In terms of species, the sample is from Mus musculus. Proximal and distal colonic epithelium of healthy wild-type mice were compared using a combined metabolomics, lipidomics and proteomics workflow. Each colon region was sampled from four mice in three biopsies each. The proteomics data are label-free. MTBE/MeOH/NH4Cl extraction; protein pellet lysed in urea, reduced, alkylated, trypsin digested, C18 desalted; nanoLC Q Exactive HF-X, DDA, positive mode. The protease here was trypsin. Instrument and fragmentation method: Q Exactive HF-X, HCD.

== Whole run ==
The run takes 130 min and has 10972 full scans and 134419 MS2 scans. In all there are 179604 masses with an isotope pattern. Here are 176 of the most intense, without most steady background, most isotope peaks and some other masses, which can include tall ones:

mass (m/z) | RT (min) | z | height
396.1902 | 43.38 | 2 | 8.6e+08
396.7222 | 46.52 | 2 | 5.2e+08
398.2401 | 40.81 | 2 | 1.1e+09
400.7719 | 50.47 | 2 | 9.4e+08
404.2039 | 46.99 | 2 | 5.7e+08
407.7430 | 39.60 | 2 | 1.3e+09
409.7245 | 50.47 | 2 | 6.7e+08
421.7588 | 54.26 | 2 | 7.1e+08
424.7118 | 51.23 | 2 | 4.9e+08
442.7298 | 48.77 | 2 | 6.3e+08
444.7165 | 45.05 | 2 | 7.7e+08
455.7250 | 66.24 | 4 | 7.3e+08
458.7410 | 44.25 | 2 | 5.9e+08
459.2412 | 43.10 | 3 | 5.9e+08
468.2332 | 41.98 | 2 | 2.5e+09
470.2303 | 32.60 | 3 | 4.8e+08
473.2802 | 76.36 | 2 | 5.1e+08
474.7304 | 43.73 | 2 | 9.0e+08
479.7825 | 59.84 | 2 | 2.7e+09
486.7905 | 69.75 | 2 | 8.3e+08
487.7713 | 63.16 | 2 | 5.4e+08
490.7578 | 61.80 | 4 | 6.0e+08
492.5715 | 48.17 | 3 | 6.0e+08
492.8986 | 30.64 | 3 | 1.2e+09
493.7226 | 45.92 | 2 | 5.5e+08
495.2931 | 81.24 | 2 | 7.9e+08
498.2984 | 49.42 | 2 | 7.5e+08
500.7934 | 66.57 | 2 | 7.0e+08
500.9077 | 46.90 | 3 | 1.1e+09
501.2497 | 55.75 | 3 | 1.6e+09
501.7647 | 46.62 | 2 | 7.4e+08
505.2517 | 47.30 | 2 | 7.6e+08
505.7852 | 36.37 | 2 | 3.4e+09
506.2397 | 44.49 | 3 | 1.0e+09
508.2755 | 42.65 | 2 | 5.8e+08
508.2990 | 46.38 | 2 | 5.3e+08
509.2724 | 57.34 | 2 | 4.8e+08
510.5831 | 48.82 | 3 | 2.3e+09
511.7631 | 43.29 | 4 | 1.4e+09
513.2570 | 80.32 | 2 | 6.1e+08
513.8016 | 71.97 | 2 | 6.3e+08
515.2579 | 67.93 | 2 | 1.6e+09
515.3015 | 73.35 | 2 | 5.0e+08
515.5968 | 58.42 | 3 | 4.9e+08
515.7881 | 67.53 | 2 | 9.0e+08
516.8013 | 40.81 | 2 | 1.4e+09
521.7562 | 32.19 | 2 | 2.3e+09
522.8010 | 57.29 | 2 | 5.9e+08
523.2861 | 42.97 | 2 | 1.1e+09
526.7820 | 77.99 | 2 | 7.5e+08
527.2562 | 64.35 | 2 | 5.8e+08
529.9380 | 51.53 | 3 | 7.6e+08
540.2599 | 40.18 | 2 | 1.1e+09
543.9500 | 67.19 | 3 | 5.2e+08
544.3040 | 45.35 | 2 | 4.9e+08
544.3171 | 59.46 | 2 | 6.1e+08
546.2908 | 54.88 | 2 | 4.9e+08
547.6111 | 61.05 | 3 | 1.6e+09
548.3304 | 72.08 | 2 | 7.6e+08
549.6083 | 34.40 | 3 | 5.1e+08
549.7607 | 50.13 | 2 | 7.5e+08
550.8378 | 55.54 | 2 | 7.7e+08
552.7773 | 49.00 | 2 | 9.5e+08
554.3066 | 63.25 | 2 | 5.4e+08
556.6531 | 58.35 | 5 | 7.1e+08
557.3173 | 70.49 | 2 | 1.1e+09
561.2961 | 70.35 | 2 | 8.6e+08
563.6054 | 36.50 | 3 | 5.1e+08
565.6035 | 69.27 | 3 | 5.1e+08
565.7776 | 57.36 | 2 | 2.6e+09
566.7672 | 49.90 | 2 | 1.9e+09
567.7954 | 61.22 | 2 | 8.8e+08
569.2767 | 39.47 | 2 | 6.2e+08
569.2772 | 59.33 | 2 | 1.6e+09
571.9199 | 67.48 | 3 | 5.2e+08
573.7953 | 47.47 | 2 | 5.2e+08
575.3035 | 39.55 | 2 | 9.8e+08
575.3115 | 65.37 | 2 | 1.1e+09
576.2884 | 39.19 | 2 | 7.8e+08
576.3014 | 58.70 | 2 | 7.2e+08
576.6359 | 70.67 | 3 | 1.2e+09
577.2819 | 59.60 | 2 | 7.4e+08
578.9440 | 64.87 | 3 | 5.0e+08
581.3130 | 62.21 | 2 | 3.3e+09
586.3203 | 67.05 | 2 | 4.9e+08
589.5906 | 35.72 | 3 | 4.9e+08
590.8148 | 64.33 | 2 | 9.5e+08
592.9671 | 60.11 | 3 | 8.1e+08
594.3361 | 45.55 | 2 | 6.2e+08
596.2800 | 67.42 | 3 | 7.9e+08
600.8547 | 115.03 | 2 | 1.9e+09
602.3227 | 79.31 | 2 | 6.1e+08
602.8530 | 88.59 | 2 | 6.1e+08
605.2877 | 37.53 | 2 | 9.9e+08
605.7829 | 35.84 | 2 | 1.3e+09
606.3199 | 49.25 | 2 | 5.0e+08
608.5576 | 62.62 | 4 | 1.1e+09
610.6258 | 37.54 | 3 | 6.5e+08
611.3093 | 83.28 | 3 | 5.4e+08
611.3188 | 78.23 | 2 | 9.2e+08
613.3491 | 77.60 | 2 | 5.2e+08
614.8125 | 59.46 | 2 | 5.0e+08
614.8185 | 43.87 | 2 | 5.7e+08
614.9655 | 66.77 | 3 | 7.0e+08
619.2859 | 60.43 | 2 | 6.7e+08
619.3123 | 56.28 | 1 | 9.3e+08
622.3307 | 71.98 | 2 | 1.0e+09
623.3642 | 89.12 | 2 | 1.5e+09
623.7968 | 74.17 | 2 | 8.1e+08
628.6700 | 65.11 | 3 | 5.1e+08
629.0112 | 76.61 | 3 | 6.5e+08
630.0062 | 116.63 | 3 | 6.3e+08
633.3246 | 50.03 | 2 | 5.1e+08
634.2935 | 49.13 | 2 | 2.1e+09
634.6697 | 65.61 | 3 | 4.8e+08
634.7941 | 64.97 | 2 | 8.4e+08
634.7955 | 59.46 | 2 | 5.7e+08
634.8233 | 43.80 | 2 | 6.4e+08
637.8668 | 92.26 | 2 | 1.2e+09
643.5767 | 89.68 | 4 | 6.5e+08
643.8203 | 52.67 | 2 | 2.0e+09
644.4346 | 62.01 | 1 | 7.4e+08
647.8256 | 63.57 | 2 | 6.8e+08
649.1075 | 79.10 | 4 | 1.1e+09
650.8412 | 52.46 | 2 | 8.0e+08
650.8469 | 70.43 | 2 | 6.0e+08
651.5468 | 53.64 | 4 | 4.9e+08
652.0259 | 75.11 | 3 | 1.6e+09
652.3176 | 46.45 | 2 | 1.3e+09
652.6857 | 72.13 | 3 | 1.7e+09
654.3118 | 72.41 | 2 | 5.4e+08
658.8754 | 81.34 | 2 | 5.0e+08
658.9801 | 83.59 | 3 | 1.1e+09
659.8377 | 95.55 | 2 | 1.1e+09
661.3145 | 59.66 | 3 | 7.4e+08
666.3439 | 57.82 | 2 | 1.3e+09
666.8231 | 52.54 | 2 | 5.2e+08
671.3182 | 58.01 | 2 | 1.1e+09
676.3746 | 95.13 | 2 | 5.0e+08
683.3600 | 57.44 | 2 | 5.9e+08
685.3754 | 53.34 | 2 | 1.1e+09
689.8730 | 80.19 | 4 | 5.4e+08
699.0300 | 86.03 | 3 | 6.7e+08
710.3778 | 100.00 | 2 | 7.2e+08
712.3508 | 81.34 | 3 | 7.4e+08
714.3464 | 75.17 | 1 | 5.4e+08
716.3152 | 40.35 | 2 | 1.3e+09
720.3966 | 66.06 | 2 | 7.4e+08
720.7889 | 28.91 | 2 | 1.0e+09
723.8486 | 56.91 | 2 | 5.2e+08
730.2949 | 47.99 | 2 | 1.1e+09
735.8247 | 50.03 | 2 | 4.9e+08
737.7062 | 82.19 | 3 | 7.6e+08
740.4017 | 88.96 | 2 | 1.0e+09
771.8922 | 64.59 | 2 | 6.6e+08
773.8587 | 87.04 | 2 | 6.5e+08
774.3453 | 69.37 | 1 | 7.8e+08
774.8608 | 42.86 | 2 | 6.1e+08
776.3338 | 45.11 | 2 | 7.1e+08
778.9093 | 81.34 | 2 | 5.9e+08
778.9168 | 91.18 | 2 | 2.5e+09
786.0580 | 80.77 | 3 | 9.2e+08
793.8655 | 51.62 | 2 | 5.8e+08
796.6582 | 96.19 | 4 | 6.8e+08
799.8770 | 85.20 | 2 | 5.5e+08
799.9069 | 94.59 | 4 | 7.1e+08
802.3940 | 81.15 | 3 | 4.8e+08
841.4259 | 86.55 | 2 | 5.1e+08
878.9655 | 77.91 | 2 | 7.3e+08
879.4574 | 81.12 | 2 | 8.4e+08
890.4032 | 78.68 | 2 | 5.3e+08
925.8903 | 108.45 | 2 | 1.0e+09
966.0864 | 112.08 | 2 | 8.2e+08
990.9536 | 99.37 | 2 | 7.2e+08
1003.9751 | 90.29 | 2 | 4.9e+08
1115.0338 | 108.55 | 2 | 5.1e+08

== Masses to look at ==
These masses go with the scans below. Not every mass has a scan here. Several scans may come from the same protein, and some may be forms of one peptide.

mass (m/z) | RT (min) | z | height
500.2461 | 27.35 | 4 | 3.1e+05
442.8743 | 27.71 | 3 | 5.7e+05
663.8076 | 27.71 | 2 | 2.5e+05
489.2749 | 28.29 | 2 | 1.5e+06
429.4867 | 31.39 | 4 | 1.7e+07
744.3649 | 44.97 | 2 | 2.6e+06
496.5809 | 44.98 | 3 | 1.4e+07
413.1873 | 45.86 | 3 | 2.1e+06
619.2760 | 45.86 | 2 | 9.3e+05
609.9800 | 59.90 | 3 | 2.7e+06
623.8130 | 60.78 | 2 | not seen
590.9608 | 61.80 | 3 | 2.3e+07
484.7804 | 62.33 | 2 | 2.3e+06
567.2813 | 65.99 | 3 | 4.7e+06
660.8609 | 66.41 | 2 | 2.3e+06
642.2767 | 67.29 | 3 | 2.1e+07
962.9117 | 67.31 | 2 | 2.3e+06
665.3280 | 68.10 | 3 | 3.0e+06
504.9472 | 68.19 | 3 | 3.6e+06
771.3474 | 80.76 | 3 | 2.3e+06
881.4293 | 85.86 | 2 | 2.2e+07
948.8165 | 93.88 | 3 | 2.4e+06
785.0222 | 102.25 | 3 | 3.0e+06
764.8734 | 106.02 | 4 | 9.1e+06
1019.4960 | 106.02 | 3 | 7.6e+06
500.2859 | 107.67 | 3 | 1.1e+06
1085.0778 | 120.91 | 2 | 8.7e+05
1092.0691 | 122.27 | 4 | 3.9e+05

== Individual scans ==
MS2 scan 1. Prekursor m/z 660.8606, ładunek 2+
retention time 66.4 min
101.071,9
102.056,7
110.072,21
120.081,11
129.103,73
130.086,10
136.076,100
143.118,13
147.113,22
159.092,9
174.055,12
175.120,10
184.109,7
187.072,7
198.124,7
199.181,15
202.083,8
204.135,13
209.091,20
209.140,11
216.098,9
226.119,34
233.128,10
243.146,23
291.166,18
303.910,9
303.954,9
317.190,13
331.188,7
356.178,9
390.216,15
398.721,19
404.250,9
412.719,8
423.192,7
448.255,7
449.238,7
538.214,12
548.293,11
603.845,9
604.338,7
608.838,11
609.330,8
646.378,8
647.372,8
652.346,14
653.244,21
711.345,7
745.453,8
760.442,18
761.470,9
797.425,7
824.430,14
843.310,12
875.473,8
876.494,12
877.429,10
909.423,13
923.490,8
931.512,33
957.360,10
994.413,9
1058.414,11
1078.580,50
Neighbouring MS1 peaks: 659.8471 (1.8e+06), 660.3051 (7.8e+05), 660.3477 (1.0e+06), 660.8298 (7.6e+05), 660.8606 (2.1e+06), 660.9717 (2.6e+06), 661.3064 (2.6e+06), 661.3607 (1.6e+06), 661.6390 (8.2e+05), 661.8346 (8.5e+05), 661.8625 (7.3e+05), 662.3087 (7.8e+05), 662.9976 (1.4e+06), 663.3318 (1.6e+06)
Fragment annotation: 147.113: y1 +K | 204.135: y2 +G | 291.166: y3 +S | 404.250: y4 +I | 646.378: y6 +LE | 745.453: y7 +V | 931.512: y9 +GE | 1078.580: y10 +F | 603.845: y11++ +K | 243.146: b2 +NK | 390.216: b3 +F | 129.103: y1-H2O | 130.086: y1-NH3 | 226.119: b2-NH3 | 652.346: p-NH3++ | 102.056: E immonium | 120.081: F immonium
Rank 1: NKFGEVLEISGK (99%)

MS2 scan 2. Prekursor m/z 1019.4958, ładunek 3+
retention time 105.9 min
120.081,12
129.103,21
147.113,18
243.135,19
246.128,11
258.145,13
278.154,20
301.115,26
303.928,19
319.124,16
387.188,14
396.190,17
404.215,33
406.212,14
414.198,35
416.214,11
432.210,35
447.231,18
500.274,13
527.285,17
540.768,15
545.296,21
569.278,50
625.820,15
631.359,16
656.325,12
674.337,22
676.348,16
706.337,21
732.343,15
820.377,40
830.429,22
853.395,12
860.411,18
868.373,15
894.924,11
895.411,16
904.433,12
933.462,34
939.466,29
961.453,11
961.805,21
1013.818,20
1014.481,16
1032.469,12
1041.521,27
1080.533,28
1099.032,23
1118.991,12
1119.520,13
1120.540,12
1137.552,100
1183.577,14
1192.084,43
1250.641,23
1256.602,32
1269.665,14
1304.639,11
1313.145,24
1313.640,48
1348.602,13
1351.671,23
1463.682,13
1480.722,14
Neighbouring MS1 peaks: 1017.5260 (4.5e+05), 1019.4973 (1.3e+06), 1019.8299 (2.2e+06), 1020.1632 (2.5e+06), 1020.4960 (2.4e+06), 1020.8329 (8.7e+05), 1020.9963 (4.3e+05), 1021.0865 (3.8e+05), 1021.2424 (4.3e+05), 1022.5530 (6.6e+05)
Fragment annotation: 147.113: y1 +K | 278.154: y2 +M | 406.212: y3 +Q | 569.278: y4 +Y | 706.337: y5 +H | 820.377: y6 +N | 933.462: y7 +L | 1080.533: y8 +F | 540.768: y8++ | 1137.552: y9 +G | 1250.641: y10 +L | 625.820: y10++ | 1351.671: y11 +T | 676.348: y11++ | 1480.722: y12 +E | 1041.521: y18++ | 1099.032: y19++ +D | 1192.084: y20++ +W | 1256.602: y21++ +E | 1313.145: y22++ +L | 319.124: b4 | 432.210: b5 +L | 545.296: b6 +L | 674.337: b7 +E | 860.411: b8 +W | 1463.682: b14 | 732.343: b14++ | 853.395: b16++ +LE | 129.103: y1-H2O | 1120.540: y9-NH3 | 1183.577: y20-NH3++ | 1304.639: y22-NH3++ | 301.115: b4-H2O | 414.198: b5-H2O | 527.285: b6-H2O | 656.325: b7-H2O | 894.924: b17-H2O++ | 895.411: b17-NH3++ | 404.215: a5 | 1013.818: p-NH3+++ | 243.135: int(LE) | 258.145: int(SGL) | 387.188: int(SDAL) | 120.081: F immonium | 1313.640: y22++ iso1
Rank 1: SSSGLLEWDSKSDALETLGFLNHYQMK (99%)

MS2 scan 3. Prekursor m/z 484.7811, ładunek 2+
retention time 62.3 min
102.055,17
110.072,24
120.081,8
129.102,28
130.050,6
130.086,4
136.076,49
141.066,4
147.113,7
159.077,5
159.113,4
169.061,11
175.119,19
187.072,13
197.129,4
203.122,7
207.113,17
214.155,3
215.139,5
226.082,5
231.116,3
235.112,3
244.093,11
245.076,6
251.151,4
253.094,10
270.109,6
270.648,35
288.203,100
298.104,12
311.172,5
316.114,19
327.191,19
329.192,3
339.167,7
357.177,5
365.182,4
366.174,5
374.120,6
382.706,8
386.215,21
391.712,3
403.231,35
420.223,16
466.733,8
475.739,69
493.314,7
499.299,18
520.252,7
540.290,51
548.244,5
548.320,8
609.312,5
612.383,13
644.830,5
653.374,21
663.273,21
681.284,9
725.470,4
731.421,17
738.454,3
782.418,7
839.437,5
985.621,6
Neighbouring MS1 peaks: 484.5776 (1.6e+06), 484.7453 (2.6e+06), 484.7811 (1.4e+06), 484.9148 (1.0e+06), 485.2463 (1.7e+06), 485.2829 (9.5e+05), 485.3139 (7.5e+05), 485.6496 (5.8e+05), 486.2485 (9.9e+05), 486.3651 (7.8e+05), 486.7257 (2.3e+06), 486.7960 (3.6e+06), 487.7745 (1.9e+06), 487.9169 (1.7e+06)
Fragment annotation: 175.119: y1 +R | 329.192: y3 +PG | 386.215: y4 +G | 499.299: y5 +L | 612.383: y6 +L | 725.470: y7 +I | 244.093: b2 +EN | 357.177: b3 +I | 226.082: b2-H2O | 339.167: b3-H2O | 102.055: a1
Rank 1: ENILLGPGR (45%) / ENIILGPGR (45%)
Mass alone cannot separate the I and L versions.

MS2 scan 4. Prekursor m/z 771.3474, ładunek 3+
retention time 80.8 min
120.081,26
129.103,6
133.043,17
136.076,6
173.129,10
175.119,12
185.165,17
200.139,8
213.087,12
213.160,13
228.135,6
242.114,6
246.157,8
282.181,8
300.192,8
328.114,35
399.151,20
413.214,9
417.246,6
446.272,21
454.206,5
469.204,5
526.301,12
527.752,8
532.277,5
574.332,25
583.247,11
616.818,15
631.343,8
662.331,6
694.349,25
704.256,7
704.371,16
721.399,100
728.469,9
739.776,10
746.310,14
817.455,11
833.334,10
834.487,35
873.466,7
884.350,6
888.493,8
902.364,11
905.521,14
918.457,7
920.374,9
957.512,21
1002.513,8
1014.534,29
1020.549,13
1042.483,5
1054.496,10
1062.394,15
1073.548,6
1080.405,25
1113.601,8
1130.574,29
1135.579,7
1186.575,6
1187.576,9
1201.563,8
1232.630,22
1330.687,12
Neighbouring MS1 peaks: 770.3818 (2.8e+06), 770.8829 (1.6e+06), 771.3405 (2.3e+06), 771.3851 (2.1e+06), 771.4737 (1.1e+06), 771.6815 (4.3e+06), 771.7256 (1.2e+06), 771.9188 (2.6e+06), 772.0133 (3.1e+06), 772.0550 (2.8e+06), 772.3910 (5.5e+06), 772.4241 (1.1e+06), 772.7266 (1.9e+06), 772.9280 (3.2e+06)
Fragment annotation: 175.119: y1 +R | 246.157: y2 +A | 446.272: y4 +SL | 574.332: y5 +Q | 721.399: y6 +F | 834.487: y7 +I | 905.521: y8 +A | 1020.549: y9 +D | 1135.579: y10 +D | 1232.630: y11 +P | 616.818: y11++ | 454.206: b5 | 583.247: b6 +E | 746.310: b7 +Y | 920.374: b9 +SS | 1080.405: b10 +C(cam) | 704.256: b13++ +PDD | 739.776: b14++ +A | 704.371: y6-NH3 | 817.455: y7-NH3 | 888.493: y8-NH3 | 902.364: b9-H2O | 1062.394: b10-H2O | 213.087: int(PD) | 328.114: int(PDD) | 399.151: int(PDDA) | 120.081: F immonium | 133.043: C(cam) immonium | 136.076: Y immonium
Rank 1: SGTAHEYSSC(cam)PDDAIFQSLAR (99%)

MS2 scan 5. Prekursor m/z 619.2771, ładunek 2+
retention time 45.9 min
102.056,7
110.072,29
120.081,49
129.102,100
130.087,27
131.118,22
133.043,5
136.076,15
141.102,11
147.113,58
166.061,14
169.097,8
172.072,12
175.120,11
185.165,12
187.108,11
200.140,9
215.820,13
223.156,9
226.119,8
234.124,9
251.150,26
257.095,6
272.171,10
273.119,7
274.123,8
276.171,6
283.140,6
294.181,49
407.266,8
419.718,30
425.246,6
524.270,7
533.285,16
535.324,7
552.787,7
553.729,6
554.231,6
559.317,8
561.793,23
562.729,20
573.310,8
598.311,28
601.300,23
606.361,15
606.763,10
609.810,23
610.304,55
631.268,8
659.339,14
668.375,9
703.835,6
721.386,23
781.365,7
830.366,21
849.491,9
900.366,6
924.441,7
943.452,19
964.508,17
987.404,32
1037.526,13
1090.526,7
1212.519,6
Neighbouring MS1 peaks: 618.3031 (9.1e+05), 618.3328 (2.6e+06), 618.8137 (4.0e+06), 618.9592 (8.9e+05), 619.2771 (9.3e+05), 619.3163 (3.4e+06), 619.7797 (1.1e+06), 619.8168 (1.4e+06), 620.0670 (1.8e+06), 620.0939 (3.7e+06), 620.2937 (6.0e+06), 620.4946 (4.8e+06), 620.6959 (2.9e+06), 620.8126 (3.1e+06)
Fragment annotation: 175.120: y1 +R | 900.366: y7 | 987.404: y8 +S | 562.729: y9++ +H | 251.150: b2 +IH | 273.119: y2-NH3 | 553.729: y9-H2O++ | 554.231: y9-NH3++ | 223.156: a2 | 110.072: H immonium | 120.081: F immonium | 133.043: C(cam) immonium
Rank 1: IHSC(cam)FAMTDR (90%)

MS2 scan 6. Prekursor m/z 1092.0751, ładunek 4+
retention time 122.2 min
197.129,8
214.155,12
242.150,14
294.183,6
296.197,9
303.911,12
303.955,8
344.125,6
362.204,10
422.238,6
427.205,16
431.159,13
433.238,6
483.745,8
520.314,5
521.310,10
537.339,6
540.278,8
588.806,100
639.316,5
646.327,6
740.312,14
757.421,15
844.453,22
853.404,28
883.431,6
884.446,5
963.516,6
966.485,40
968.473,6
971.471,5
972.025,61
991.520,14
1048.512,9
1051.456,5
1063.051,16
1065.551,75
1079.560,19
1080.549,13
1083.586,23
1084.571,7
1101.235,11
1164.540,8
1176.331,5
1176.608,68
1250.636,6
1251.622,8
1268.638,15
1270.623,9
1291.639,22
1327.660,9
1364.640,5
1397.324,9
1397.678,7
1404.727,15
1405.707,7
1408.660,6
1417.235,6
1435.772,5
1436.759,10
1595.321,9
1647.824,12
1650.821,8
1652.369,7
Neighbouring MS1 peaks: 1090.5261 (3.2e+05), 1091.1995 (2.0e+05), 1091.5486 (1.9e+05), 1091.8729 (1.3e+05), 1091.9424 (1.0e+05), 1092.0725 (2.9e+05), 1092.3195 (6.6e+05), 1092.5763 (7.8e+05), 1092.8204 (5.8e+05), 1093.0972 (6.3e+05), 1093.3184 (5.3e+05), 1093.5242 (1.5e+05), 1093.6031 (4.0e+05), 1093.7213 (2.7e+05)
Fragment annotation: 294.183: y2 +FK | 422.238: y3 +Q | 521.310: y4 +V | 1079.560: y10 | 540.278: y10++ | 1176.608: y11 +P | 588.806: y11++ | 1291.639: y12 +D | 646.327: y12++ | 1435.772: y27++ | 1650.821: y31++ | 740.312: b6 | 853.404: b7 +L | 427.205: b7++ | 966.485: b8 +L | 483.745: b8++ | 1065.551: b9 +V | 1408.660: b12 +PMD | 1595.321: b29++ | 1048.512: b9-NH3 | 197.129: int(VP) | 344.125: int(PMD) | 431.159: int(PMDS)
Rank 1: HQQQSMLLVPMDSPGITVIRPLSVFGLEDPPGGFAEVQFK (90%)
Further peaks fit a co-eluting peptide: QIPVVGSVLNWFSPVQASQK/2 at m/z 1092.60, with 242.150: b2 | 362.204: y3 | 433.238: y4 | 537.339: b5 | 757.421: y7 | 844.453: y8 | 991.520: y9 | 1404.727: y12

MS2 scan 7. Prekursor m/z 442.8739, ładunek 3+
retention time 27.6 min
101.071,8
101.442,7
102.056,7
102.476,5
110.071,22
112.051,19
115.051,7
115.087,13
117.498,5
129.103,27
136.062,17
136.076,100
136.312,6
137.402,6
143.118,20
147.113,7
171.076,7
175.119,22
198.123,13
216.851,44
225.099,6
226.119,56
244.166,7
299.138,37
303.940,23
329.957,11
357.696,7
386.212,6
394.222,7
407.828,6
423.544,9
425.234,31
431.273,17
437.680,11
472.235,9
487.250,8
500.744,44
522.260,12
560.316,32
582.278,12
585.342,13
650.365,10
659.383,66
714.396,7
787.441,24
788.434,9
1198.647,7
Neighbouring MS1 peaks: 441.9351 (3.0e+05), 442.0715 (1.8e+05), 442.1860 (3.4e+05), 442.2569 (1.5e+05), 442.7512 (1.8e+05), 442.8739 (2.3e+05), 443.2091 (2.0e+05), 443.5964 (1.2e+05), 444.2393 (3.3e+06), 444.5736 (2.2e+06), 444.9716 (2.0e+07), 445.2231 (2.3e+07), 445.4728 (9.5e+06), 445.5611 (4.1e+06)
Fragment annotation: 147.113: y1 +K | 244.166: y2 +P | 585.342: y6 | 714.396: y7 +E | 357.696: y7++ | 472.235: y10++ +GGN(deam) | 500.744: y11++ +G | 582.278: y12++ +Y | 129.103: y1-H2O | 299.138: a2 | 102.056: E immonium | 136.076: Y immonium
Rank 1: YYGGGN(deam)EGGRAPK (95%)

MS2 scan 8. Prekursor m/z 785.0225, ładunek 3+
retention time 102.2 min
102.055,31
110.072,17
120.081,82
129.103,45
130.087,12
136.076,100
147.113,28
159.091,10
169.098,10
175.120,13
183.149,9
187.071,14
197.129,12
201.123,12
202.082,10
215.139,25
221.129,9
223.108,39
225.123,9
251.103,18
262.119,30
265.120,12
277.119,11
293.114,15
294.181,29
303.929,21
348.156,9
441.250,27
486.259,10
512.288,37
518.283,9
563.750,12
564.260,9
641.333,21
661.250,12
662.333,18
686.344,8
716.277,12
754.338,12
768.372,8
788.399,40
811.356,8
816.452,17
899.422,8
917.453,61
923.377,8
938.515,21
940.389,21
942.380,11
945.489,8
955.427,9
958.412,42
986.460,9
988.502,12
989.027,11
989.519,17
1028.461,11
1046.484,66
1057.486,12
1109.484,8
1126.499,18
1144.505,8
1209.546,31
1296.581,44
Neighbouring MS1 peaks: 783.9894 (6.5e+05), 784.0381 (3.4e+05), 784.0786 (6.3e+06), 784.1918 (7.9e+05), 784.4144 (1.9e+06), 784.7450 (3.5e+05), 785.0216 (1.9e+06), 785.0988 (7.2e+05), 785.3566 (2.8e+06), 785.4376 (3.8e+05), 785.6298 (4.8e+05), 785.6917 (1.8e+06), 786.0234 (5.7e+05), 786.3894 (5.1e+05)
Fragment annotation: 147.113: y1 +K | 294.181: y2 +F | 441.250: y3 +F | 221.129: y3++ | 512.288: y4 +A | 641.333: y5 +E | 788.399: y6 +F | 917.453: y7 +E | 1046.484: y8 +E | 1209.546: y9 +Y | 1296.581: y10 +S | 486.259: b4 | 958.412: b9 | 1057.486: b10 +V | 1144.505: b11 +S | 129.103: y1-H2O | 130.087: y1-NH3 | 899.422: y7-H2O | 225.123: b2-H2O | 754.338: b7-H2O | 811.356: b8-H2O | 1126.499: b11-H2O | 563.750: b11-H2O++ | 102.055: a1 | 215.139: a2 | 187.071: int(GE) | 223.108: int(SY-CO) | 251.103: int(SY) | 265.120: int(YE-CO) | 277.119: int(EF) | 293.114: int(YE) | 348.156: int(FEA) | 120.081: F immonium | 136.076: Y immonium
Rank 1: ELDKNGDGEVSYEEFEAFFK (99%)

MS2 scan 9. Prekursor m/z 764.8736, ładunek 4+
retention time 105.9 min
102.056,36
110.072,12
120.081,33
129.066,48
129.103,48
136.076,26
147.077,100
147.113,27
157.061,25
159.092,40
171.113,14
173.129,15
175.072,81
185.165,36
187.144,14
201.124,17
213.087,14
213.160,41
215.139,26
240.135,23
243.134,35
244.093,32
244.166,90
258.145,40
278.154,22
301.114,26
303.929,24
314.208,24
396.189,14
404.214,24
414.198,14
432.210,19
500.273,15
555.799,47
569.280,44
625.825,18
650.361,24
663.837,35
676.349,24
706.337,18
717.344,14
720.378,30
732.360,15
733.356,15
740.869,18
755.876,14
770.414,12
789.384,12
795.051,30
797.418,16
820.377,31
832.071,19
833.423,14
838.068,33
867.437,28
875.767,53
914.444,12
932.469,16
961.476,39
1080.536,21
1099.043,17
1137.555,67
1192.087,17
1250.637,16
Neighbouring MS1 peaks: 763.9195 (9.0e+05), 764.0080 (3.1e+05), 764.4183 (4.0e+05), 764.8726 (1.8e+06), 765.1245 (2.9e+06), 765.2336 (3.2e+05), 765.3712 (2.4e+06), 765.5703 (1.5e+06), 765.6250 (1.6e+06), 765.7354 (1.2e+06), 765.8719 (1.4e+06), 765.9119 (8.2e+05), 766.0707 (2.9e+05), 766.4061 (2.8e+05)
The same neutral mass as scan 2, in a different charge state and at about the same time. The peaks in common include that scan's y6, y8, y9, y10, y10++, y11++, y19++ and y20++.
Fragment annotation: 147.113: y1 +K | 278.154: y2 +M | 569.280: y4 +YQ | 706.337: y5 +H | 820.377: y6 +N | 1080.536: y8 +FL | 1137.555: y9 +G | 1250.637: y10 +L | 625.825: y10++ | 676.349: y11++ +T | 740.869: y12++ +E | 797.418: y13++ +L | 1099.043: y19++ | 1192.087: y20++ +W | 795.051: y20+++ | 838.068: y21+++ +E | 875.767: y22+++ +L | 932.469: y24+++ +GL | 961.476: y25+++ +S | 175.072: b2 +SS | 432.210: b5 +SGL | 129.103: y1-H2O | 732.360: y12-NH3++ | 157.061: b2-H2O | 244.093: b3-H2O | 301.114: b4-H2O | 414.198: b5-H2O | 147.077: a2 | 404.214: a5 | 171.113: int(GL) | 187.144: int(TL-CO) | 215.139: int(TL) | 240.135: int(SGL-H2O) | 243.134: int(LE) | 258.145: int(SGL) | 102.056: E immonium | 110.072: H immonium | 120.081: F immonium | 136.076: Y immonium | 159.092: W immonium
Rank 1: SSSGLLEWDSKSDALETLGFLNHYQMK (99%)

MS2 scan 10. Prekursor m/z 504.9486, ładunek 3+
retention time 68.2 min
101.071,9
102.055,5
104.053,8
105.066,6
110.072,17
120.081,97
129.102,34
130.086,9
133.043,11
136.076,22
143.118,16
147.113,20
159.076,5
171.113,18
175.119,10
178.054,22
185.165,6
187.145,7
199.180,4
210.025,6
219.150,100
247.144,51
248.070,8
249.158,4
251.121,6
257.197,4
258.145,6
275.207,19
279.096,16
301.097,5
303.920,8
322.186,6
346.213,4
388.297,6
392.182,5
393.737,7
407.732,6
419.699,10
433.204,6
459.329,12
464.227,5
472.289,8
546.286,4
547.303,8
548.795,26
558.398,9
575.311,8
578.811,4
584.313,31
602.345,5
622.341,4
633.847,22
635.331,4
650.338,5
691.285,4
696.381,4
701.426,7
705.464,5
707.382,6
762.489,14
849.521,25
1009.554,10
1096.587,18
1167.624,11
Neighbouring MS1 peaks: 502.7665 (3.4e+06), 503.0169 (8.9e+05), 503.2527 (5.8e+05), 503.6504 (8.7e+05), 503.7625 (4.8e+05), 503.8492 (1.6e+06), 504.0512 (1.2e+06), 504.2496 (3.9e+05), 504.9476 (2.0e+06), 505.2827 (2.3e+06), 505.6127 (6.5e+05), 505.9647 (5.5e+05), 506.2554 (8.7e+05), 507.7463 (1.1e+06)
Fragment annotation: 147.113: y1 +K | 275.207: y2 +K | 459.329: y4 +AI | 558.398: y5 +V | 705.464: y6 +F | 762.489: y7 +G | 849.521: y8 +S | 1009.554: y9 +C(cam) | 1096.587: y10 +S | 548.795: y10++ | 1167.624: y11 +A | 584.313: y11++ | 633.847: y12++ +V | 707.382: y13++ +F | 247.144: b2 +VF | 346.213: b3 +V | 129.102: y1-H2O | 130.086: y1-NH3 | 257.197: y2-H2O | 575.311: y11-H2O++ | 219.150: a2 | 143.118: int(VA-CO) | 159.076: int(AS) | 171.113: int(VA) | 248.070: int(SC(cam)) | 258.145: int(VAS) | 120.081: F immonium | 133.043: C(cam) immonium
Rank 1: VFVASC(cam)SGFVAIKK (99%)

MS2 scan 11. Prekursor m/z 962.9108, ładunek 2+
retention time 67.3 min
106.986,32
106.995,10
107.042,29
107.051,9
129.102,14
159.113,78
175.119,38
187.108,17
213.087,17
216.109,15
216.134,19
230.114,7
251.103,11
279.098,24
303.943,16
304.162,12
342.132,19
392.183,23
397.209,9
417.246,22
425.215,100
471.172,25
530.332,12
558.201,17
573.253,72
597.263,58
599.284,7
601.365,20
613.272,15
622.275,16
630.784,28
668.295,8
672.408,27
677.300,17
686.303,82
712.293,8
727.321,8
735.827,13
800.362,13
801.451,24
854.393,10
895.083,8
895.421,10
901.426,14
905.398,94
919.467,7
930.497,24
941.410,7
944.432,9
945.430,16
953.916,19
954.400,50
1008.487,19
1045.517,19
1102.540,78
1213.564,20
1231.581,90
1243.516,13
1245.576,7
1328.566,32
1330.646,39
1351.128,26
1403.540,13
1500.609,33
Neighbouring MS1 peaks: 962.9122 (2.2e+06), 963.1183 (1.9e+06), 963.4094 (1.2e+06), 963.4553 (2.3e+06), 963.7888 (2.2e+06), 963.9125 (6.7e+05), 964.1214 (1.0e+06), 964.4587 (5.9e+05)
Fragment annotation: 175.119: y1 +R | 425.215: y3 +SY | 597.263: y5 +GD | 712.293: y6 +D | 573.253: y9++ +YNR | 905.398: y14++ | 279.098: b2 +DY | 392.183: b3 +L | 1328.566: b10 | 1500.609: b12 +GD | 1403.540: y11-NH3 | 251.103: a2 | 954.400: p-NH3++
Rank 1: DYLLC(cam)DYNRDGDSYR (99%)

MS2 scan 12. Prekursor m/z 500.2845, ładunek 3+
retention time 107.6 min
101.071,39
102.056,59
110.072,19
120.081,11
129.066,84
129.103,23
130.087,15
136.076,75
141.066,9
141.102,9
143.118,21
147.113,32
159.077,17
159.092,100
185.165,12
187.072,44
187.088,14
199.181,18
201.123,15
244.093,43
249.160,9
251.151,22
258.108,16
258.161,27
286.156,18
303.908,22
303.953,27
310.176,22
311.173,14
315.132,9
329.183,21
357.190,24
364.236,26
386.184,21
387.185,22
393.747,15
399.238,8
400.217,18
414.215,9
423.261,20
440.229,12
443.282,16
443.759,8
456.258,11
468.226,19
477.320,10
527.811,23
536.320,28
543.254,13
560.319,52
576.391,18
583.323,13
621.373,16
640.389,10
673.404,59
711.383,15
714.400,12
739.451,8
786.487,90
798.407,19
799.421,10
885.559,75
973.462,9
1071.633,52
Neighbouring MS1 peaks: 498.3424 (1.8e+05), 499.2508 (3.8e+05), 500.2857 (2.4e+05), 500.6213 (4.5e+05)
Fragment annotation: 147.113: y1 +K | 310.176: y2 +Y | 423.261: y3 +L | 560.319: y4 +H | 673.404: y5 +L | 786.487: y6 +I | 393.747: y6++ | 885.559: y7 +V | 443.282: y7++ | 1071.633: y8 +W | 536.320: y8++ | 621.373: y10++ +GL | 714.400: y12++ +GE | 129.066: b2 +AG | 258.108: b3 +E | 315.132: b4 +G | 129.103: y1-H2O | 130.087: y1-NH3 | 527.811: y8-NH3++ | 101.071: a2 | 159.077: int(GE-CO) | 187.072: int(GE) | 244.093: int(GEG) | 251.151: int(LH) | 258.161: int(WV-CO) | 286.156: int(WV) | 357.190: int(GLW) | 364.236: int(ILH) | 399.238: int(LWV) | 414.215: int(HLY) | 456.258: int(GLWV) | 477.320: int(ILHL) | 102.056: E immonium | 110.072: H immonium | 136.076: Y immonium | 159.092: W immonium
Rank 1: AGEGLWVILHLYK (99%)

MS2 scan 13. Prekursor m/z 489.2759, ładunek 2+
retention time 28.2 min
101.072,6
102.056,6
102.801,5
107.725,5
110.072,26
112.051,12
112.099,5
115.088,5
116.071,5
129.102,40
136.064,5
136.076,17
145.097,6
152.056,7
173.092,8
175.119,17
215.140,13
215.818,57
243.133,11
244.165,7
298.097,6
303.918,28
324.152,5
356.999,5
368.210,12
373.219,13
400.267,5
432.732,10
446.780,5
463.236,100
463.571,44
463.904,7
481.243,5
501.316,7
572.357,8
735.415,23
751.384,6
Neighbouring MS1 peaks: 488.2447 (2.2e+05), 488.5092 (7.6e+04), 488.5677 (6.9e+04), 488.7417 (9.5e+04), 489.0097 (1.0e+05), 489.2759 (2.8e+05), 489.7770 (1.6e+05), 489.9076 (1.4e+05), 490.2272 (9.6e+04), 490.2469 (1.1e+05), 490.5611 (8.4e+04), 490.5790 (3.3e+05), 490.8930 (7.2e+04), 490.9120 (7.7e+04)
Fragment annotation: 175.119: y1 +R | 373.219: y3 +PT | 501.316: y4 +K | 572.357: y5 +A | 735.415: y6 +Y | 368.210: y6++ | 432.732: y7++ +E | 243.133: b2 +IE | 215.140: a2 | 102.056: E immonium | 136.076: Y immonium
Rank 1: IEYAKPTR (99%)

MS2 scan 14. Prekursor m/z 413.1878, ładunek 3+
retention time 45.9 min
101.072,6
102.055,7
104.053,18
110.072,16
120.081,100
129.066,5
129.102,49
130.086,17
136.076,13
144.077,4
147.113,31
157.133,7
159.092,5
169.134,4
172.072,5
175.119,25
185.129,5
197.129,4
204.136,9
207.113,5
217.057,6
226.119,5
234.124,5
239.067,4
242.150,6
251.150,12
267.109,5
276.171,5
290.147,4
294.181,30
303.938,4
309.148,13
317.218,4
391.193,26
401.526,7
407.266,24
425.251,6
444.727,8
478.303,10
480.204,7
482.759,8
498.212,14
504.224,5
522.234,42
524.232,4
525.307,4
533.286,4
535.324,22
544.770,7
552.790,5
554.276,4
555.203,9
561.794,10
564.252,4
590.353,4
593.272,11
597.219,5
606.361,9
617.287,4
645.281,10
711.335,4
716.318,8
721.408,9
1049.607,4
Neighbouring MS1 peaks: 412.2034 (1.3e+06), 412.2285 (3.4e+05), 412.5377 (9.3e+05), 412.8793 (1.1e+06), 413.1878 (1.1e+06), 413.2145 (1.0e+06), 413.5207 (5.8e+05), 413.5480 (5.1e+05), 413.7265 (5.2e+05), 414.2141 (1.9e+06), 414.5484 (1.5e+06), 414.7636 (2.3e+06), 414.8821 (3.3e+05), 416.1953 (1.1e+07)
Fragment annotation: 175.119: y1 +R | 290.147: y2 +D | 391.193: y3 +T | 522.234: y4 +M | 593.272: y5 +A | 251.150: b2 +IH | 498.212: b4 +SC(cam) | 645.281: b5 +F | 716.318: b6 +A | 504.224: y4-H2O | 480.204: b4-H2O | 617.287: a5 | 104.053: M immonium | 110.072: H immonium | 120.081: F immonium
Rank 1: IHSC(cam)FAMTDR (99%)

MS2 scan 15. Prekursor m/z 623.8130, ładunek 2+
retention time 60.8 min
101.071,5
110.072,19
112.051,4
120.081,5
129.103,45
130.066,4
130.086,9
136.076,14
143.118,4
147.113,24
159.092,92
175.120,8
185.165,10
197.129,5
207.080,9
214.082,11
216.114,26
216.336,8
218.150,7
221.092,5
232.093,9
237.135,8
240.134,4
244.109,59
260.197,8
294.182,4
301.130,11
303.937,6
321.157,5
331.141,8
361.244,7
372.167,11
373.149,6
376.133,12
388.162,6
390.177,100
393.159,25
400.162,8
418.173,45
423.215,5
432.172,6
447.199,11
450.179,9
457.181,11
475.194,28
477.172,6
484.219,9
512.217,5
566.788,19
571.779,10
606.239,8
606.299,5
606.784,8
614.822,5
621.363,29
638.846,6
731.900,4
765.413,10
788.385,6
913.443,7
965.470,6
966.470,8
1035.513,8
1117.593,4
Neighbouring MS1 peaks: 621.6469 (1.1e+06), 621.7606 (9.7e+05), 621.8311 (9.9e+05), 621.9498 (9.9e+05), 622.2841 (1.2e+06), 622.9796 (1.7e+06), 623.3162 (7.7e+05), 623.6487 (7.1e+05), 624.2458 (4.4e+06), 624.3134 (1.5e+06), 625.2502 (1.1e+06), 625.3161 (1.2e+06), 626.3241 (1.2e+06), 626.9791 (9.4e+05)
Fragment annotation: 147.113: y1 +K | 260.197: y2 +L | 361.244: y3 +T | 621.363: y5 +PY | 1035.513: y9 | 566.788: y10++ +P | 129.103: y1-H2O | 130.086: y1-NH3 | 136.076: Y immonium
Rank 1: NPN(-nh3)GPYPYTLK (35%)

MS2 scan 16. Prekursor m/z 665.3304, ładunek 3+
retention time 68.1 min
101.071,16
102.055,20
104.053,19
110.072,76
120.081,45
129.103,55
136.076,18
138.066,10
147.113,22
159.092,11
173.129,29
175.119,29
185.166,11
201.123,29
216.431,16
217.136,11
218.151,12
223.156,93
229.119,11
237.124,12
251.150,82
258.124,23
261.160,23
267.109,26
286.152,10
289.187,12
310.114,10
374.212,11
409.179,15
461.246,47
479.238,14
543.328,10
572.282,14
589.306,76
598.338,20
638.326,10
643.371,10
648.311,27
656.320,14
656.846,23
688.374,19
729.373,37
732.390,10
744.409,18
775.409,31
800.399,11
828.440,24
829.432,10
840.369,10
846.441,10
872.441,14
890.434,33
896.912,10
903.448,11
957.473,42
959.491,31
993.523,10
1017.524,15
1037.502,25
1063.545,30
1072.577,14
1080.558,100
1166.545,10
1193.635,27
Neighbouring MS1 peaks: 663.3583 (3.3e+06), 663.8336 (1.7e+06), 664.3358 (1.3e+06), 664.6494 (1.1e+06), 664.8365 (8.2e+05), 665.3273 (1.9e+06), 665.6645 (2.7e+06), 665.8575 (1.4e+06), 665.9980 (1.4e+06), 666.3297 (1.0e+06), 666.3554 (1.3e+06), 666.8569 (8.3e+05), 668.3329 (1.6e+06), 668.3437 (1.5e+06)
Fragment annotation: 175.119: y1 +R | 374.212: y3 +AQ | 461.246: y4 +S | 589.306: y5 +Q | 688.374: y6 +V | 775.409: y7 +S | 890.434: y8 +D | 1037.502: y9 +F | 1166.545: y10 +E | 598.338: b6 | 729.373: b7 +M | 828.440: b8 +V | 286.152: y2-NH3 | 572.282: y5-NH3 | 101.071: Q immonium | 102.055: E immonium | 104.053: M immonium | 120.081: F immonium
Rank 1: KNGVQAMVEFDSVQSAQR (99%)
Further peaks fit a co-eluting peptide: HISDTVFLEAAK/2 at m/z 665.86, with 147.113: y1 | 218.151: y2 | 251.150: b2 | 289.187: y3 | 800.399: b7 | 993.523: y9 | 1080.558: y10 | 1193.635: y11

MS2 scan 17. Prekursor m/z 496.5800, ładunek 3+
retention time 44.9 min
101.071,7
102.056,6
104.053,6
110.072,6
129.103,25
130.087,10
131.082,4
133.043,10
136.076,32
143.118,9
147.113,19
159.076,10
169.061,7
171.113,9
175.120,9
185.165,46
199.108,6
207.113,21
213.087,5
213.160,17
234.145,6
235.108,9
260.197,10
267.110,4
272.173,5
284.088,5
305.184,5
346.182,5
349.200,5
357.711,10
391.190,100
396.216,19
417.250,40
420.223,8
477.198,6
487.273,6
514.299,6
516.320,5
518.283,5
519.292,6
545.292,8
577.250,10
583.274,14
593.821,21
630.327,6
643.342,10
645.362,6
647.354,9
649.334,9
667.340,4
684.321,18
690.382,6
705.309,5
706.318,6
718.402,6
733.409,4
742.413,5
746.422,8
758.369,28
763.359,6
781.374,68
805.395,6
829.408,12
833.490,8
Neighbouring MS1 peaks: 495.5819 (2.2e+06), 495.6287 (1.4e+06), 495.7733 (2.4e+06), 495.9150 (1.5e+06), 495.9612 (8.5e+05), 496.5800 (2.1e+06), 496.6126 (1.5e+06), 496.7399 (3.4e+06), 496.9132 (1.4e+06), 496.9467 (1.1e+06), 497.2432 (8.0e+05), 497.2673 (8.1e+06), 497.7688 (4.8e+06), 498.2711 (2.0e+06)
Fragment annotation: 147.113: y1 +K | 260.197: y2 +L | 518.283: y4 +EE | 733.409: y6 +SK | 545.292: y9++ +DQL | 593.821: y10++ +P | 396.216: y10+++ | 129.103: y1-H2O | 130.087: y1-NH3 | 169.061: b2-H2O | 284.088: b3-H2O | 102.056: a1 | 159.076: a2 | 101.071: Q immonium
Rank 1: EGDPDQLSKEELK (90%)
Further peaks fit a co-eluting peptide: VLPTYDASK/2 at m/z 497.27, with 213.160: b2 | 234.145: y2 | 305.184: y3 | 583.274: y5 | 684.321: y6 | 781.374: y7

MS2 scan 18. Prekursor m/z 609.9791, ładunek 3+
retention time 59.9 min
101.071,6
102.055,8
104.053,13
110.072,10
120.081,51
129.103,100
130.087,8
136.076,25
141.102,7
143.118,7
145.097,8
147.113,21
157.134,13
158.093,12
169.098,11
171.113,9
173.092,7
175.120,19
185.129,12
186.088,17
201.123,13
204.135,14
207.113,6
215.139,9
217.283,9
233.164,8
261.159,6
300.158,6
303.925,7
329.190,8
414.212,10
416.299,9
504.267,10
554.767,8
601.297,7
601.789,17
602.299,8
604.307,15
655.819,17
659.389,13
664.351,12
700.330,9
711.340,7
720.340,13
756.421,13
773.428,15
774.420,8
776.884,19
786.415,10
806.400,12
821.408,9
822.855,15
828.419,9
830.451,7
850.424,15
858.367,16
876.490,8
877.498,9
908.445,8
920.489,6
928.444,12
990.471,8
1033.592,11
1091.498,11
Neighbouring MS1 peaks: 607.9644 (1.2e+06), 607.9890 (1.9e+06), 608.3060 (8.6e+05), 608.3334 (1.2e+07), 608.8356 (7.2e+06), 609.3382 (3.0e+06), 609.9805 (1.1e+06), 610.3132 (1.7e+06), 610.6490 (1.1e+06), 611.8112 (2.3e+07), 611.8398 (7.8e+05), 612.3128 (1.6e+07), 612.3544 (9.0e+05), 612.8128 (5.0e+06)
Fragment annotation: 175.120: y1 +R | 416.299: y3 +LK | 659.389: y5 +NE | 773.428: y6 +N | 920.489: y7 +F | 504.267: y8++ +S | 655.819: y11++ +STD | 720.340: y12++ +E | 776.884: y13++ +L | 850.424: y14++ +F | 821.408: b7 | 908.445: b8 +S | 158.093: y1-NH3 | 711.340: y12-H2O++ | 604.307: p-NH3+++ | 102.055: E immonium | 120.081: F immonium
Rank 1: KFLESTDSFNNELKR (99%)

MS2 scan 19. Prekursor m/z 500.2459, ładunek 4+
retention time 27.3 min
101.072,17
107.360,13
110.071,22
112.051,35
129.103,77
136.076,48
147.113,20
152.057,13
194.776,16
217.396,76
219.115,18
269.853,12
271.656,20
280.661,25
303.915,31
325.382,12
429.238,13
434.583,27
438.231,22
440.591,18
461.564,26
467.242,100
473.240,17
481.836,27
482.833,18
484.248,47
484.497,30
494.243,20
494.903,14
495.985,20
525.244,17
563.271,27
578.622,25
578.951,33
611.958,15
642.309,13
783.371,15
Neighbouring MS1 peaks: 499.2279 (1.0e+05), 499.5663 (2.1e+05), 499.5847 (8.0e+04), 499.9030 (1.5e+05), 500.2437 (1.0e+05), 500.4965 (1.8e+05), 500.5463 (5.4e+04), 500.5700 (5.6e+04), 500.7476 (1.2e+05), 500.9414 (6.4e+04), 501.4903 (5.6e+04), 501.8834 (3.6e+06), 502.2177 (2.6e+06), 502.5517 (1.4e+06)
Fragment annotation: no assignments
Rank 1: none found

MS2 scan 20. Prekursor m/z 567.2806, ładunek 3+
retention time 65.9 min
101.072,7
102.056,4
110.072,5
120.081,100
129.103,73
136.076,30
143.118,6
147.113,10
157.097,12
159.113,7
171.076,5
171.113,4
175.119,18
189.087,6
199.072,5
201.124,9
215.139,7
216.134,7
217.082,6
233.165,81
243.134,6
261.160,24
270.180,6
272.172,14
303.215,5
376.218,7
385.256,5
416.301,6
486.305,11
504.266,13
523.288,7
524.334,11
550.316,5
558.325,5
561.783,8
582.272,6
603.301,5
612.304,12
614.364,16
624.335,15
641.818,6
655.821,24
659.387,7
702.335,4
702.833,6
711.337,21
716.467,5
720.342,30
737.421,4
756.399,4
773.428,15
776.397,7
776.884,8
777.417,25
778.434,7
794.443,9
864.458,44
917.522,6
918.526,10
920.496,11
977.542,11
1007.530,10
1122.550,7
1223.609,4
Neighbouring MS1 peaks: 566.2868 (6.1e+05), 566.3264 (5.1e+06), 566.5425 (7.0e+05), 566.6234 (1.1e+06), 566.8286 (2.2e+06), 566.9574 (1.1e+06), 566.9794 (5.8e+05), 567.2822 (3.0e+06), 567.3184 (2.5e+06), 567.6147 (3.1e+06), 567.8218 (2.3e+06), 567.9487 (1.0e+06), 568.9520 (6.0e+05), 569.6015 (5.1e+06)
Against scan 18, this peptide measures about 128.10 Da lighter. Recurring here: that scan's y3, y5, y6, y7, y8++, y11++, y12++ and y13++.
Fragment annotation: 175.119: y1 +R | 303.215: y2 +K | 416.301: y3 +L | 659.387: y5 +NE | 773.428: y6 +N | 920.496: y7 +F | 1007.530: y8 +S | 504.266: y8++ | 1122.550: y9 +D | 561.783: y9++ | 1223.609: y10 +T | 612.304: y10++ | 655.821: y11++ +S | 720.342: y12++ +E | 776.884: y13++ +L | 261.160: b2 +FL | 756.399: y6-NH3 | 603.301: y10-H2O++ | 711.337: y12-H2O++ | 233.165: a2 | 171.076: int(ST-H2O) | 189.087: int(ST) | 199.072: int(ES-H2O) | 215.139: int(LE-CO) | 217.082: int(ES) | 243.134: int(LE) | 102.056: E immonium | 120.081: F immonium
Rank 1: FLESTDSFNNELKR (99%)

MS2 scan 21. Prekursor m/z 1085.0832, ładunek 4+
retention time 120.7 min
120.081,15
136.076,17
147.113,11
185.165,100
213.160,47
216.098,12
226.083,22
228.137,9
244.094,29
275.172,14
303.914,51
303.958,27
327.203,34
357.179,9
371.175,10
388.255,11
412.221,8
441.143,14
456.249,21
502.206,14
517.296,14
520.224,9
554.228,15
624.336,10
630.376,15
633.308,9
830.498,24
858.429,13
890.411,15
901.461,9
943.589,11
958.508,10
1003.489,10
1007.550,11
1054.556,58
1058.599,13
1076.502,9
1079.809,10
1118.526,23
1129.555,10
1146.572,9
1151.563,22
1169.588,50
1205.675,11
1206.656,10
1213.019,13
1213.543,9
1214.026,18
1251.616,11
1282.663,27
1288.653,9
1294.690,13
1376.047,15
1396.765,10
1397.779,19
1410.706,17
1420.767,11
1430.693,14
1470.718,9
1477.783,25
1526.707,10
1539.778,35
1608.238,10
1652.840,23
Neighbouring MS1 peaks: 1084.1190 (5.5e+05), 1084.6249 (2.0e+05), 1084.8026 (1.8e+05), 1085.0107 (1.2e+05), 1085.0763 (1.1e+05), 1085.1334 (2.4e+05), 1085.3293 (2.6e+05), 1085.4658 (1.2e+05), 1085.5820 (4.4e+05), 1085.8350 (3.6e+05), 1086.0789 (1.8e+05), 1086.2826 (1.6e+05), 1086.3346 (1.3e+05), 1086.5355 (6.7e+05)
Fragment annotation: no assignments
Rank 1: not identified

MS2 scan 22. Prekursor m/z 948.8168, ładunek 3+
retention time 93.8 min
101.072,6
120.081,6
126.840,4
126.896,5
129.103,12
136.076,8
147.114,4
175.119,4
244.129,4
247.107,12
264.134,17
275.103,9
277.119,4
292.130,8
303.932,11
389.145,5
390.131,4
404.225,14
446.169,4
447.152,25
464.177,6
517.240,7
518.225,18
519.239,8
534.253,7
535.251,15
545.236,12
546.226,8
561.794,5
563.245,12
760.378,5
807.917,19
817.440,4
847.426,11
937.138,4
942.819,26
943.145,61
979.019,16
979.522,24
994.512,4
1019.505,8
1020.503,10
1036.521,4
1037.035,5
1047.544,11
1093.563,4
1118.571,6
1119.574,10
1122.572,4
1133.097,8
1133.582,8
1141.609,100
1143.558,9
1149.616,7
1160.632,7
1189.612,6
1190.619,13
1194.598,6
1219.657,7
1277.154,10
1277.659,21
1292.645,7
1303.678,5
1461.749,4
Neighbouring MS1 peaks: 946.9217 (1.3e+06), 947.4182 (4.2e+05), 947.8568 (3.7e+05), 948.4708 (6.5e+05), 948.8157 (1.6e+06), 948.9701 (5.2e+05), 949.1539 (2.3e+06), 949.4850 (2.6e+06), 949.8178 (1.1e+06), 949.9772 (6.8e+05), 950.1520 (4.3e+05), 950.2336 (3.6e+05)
Fragment annotation: 147.114: y1 +K | 129.103: y1-H2O | 535.251: b9-H2O++ | 942.819: p-H2O+++ | 943.145: p-NH3+++ | 101.072: Q immonium
Rank 1: ESLKELEEEEAEKEEQLLQQSVVK (45%)

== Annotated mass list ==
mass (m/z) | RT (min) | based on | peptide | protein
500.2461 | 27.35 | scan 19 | unassigned | -
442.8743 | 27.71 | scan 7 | YYGGGN(deam)EGGRAPK | Hnrnpl
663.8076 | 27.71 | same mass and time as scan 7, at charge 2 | YYGGGN(deam)EGGRAPK | Hnrnpl
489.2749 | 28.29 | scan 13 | IEYAKPTR | Hnrnpl
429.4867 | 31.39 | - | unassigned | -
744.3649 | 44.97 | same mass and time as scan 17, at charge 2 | EGDPDQLSKEELK | S100g
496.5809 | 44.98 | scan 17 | EGDPDQLSKEELK | S100g
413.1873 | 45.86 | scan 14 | IHSC(cam)FAMTDR | a variant or close relative of Acad10
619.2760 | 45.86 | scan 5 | IHSC(cam)FAMTDR | a variant or close relative of Acad10
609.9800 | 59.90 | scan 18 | KFLESTDSFNNELKR | Smarce1
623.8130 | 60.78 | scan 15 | NPN(-nh3)GPYPYTLK (only a guess) | Hnrnpl, if the peptide is right
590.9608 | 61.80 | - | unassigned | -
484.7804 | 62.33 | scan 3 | ENILLGPGR (I or L uncertain) | Acad10
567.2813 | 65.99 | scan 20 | FLESTDSFNNELKR | Smarce1
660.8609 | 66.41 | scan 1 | NKFGEVLEISGK | Pdcl3
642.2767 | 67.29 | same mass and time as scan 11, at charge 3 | DYLLC(cam)DYNRDGDSYR | Capzb
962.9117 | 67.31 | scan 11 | DYLLC(cam)DYNRDGDSYR | Capzb
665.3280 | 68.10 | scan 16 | KNGVQAMVEFDSVQSAQR | Hnrnpl
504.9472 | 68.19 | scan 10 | VFVASC(cam)SGFVAIKK | Sh3bgrl2
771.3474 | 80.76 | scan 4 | SGTAHEYSSC(cam)PDDAIFQSLAR | Cpe
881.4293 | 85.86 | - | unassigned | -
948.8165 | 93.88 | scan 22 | ESLKELEEEEAEKEEQLLQQSVVK (only a guess) | Pdcl3, if the peptide is right
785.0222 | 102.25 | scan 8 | ELDKNGDGEVSYEEFEAFFK | S100g
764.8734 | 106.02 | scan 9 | SSSGLLEWDSKSDALETLGFLNHYQMK | Hnrnpl
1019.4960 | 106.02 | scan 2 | SSSGLLEWDSKSDALETLGFLNHYQMK | Hnrnpl
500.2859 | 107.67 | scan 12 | AGEGLWVILHLYK | Pdcl3
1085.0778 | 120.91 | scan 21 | unassigned | -
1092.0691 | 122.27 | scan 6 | HQQQSMLLVPMDSPGITVIRPLSVFGLEDPPGGFAEVQFK | a variant or close relative of Acad10

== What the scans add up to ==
- Scans 1 and 12: 2 peptides of Phosducin-like protein 3 (Pdcl3, Q8BVF2). These scans cover residues 90-101 and 110-122 of its 240 residues. Scan 22 may belong here too.
- Scans 2, 7, 9, 13 and 16: 4 peptides of Heterogeneous nuclear ribonucleoprotein L (Hnrnpl, Q8R081). These scans cover residues 47-59, 226-243, 262-269 and 539-565 of its 586 residues. Scan 15 may belong here too.
- Scans 3, 5, 6 and 14: 3 peptides of Acyl-CoA dehydrogenase family member 10 (Acad10, Q8K370) or of its close relatives.
- Scans 8 and 17: 2 peptides of Protein S100-G (S100g, P97816). These scans cover residues 21-33 and 56-75 of its 79 residues.
- Scans 18 and 20: 2 peptides of SWI/SNF-related matrix-associated actin-dependent regulator of chromatin subfamily E member 1 (Smarce1, O54941). These scans cover residues 258-272 of its 411 residues.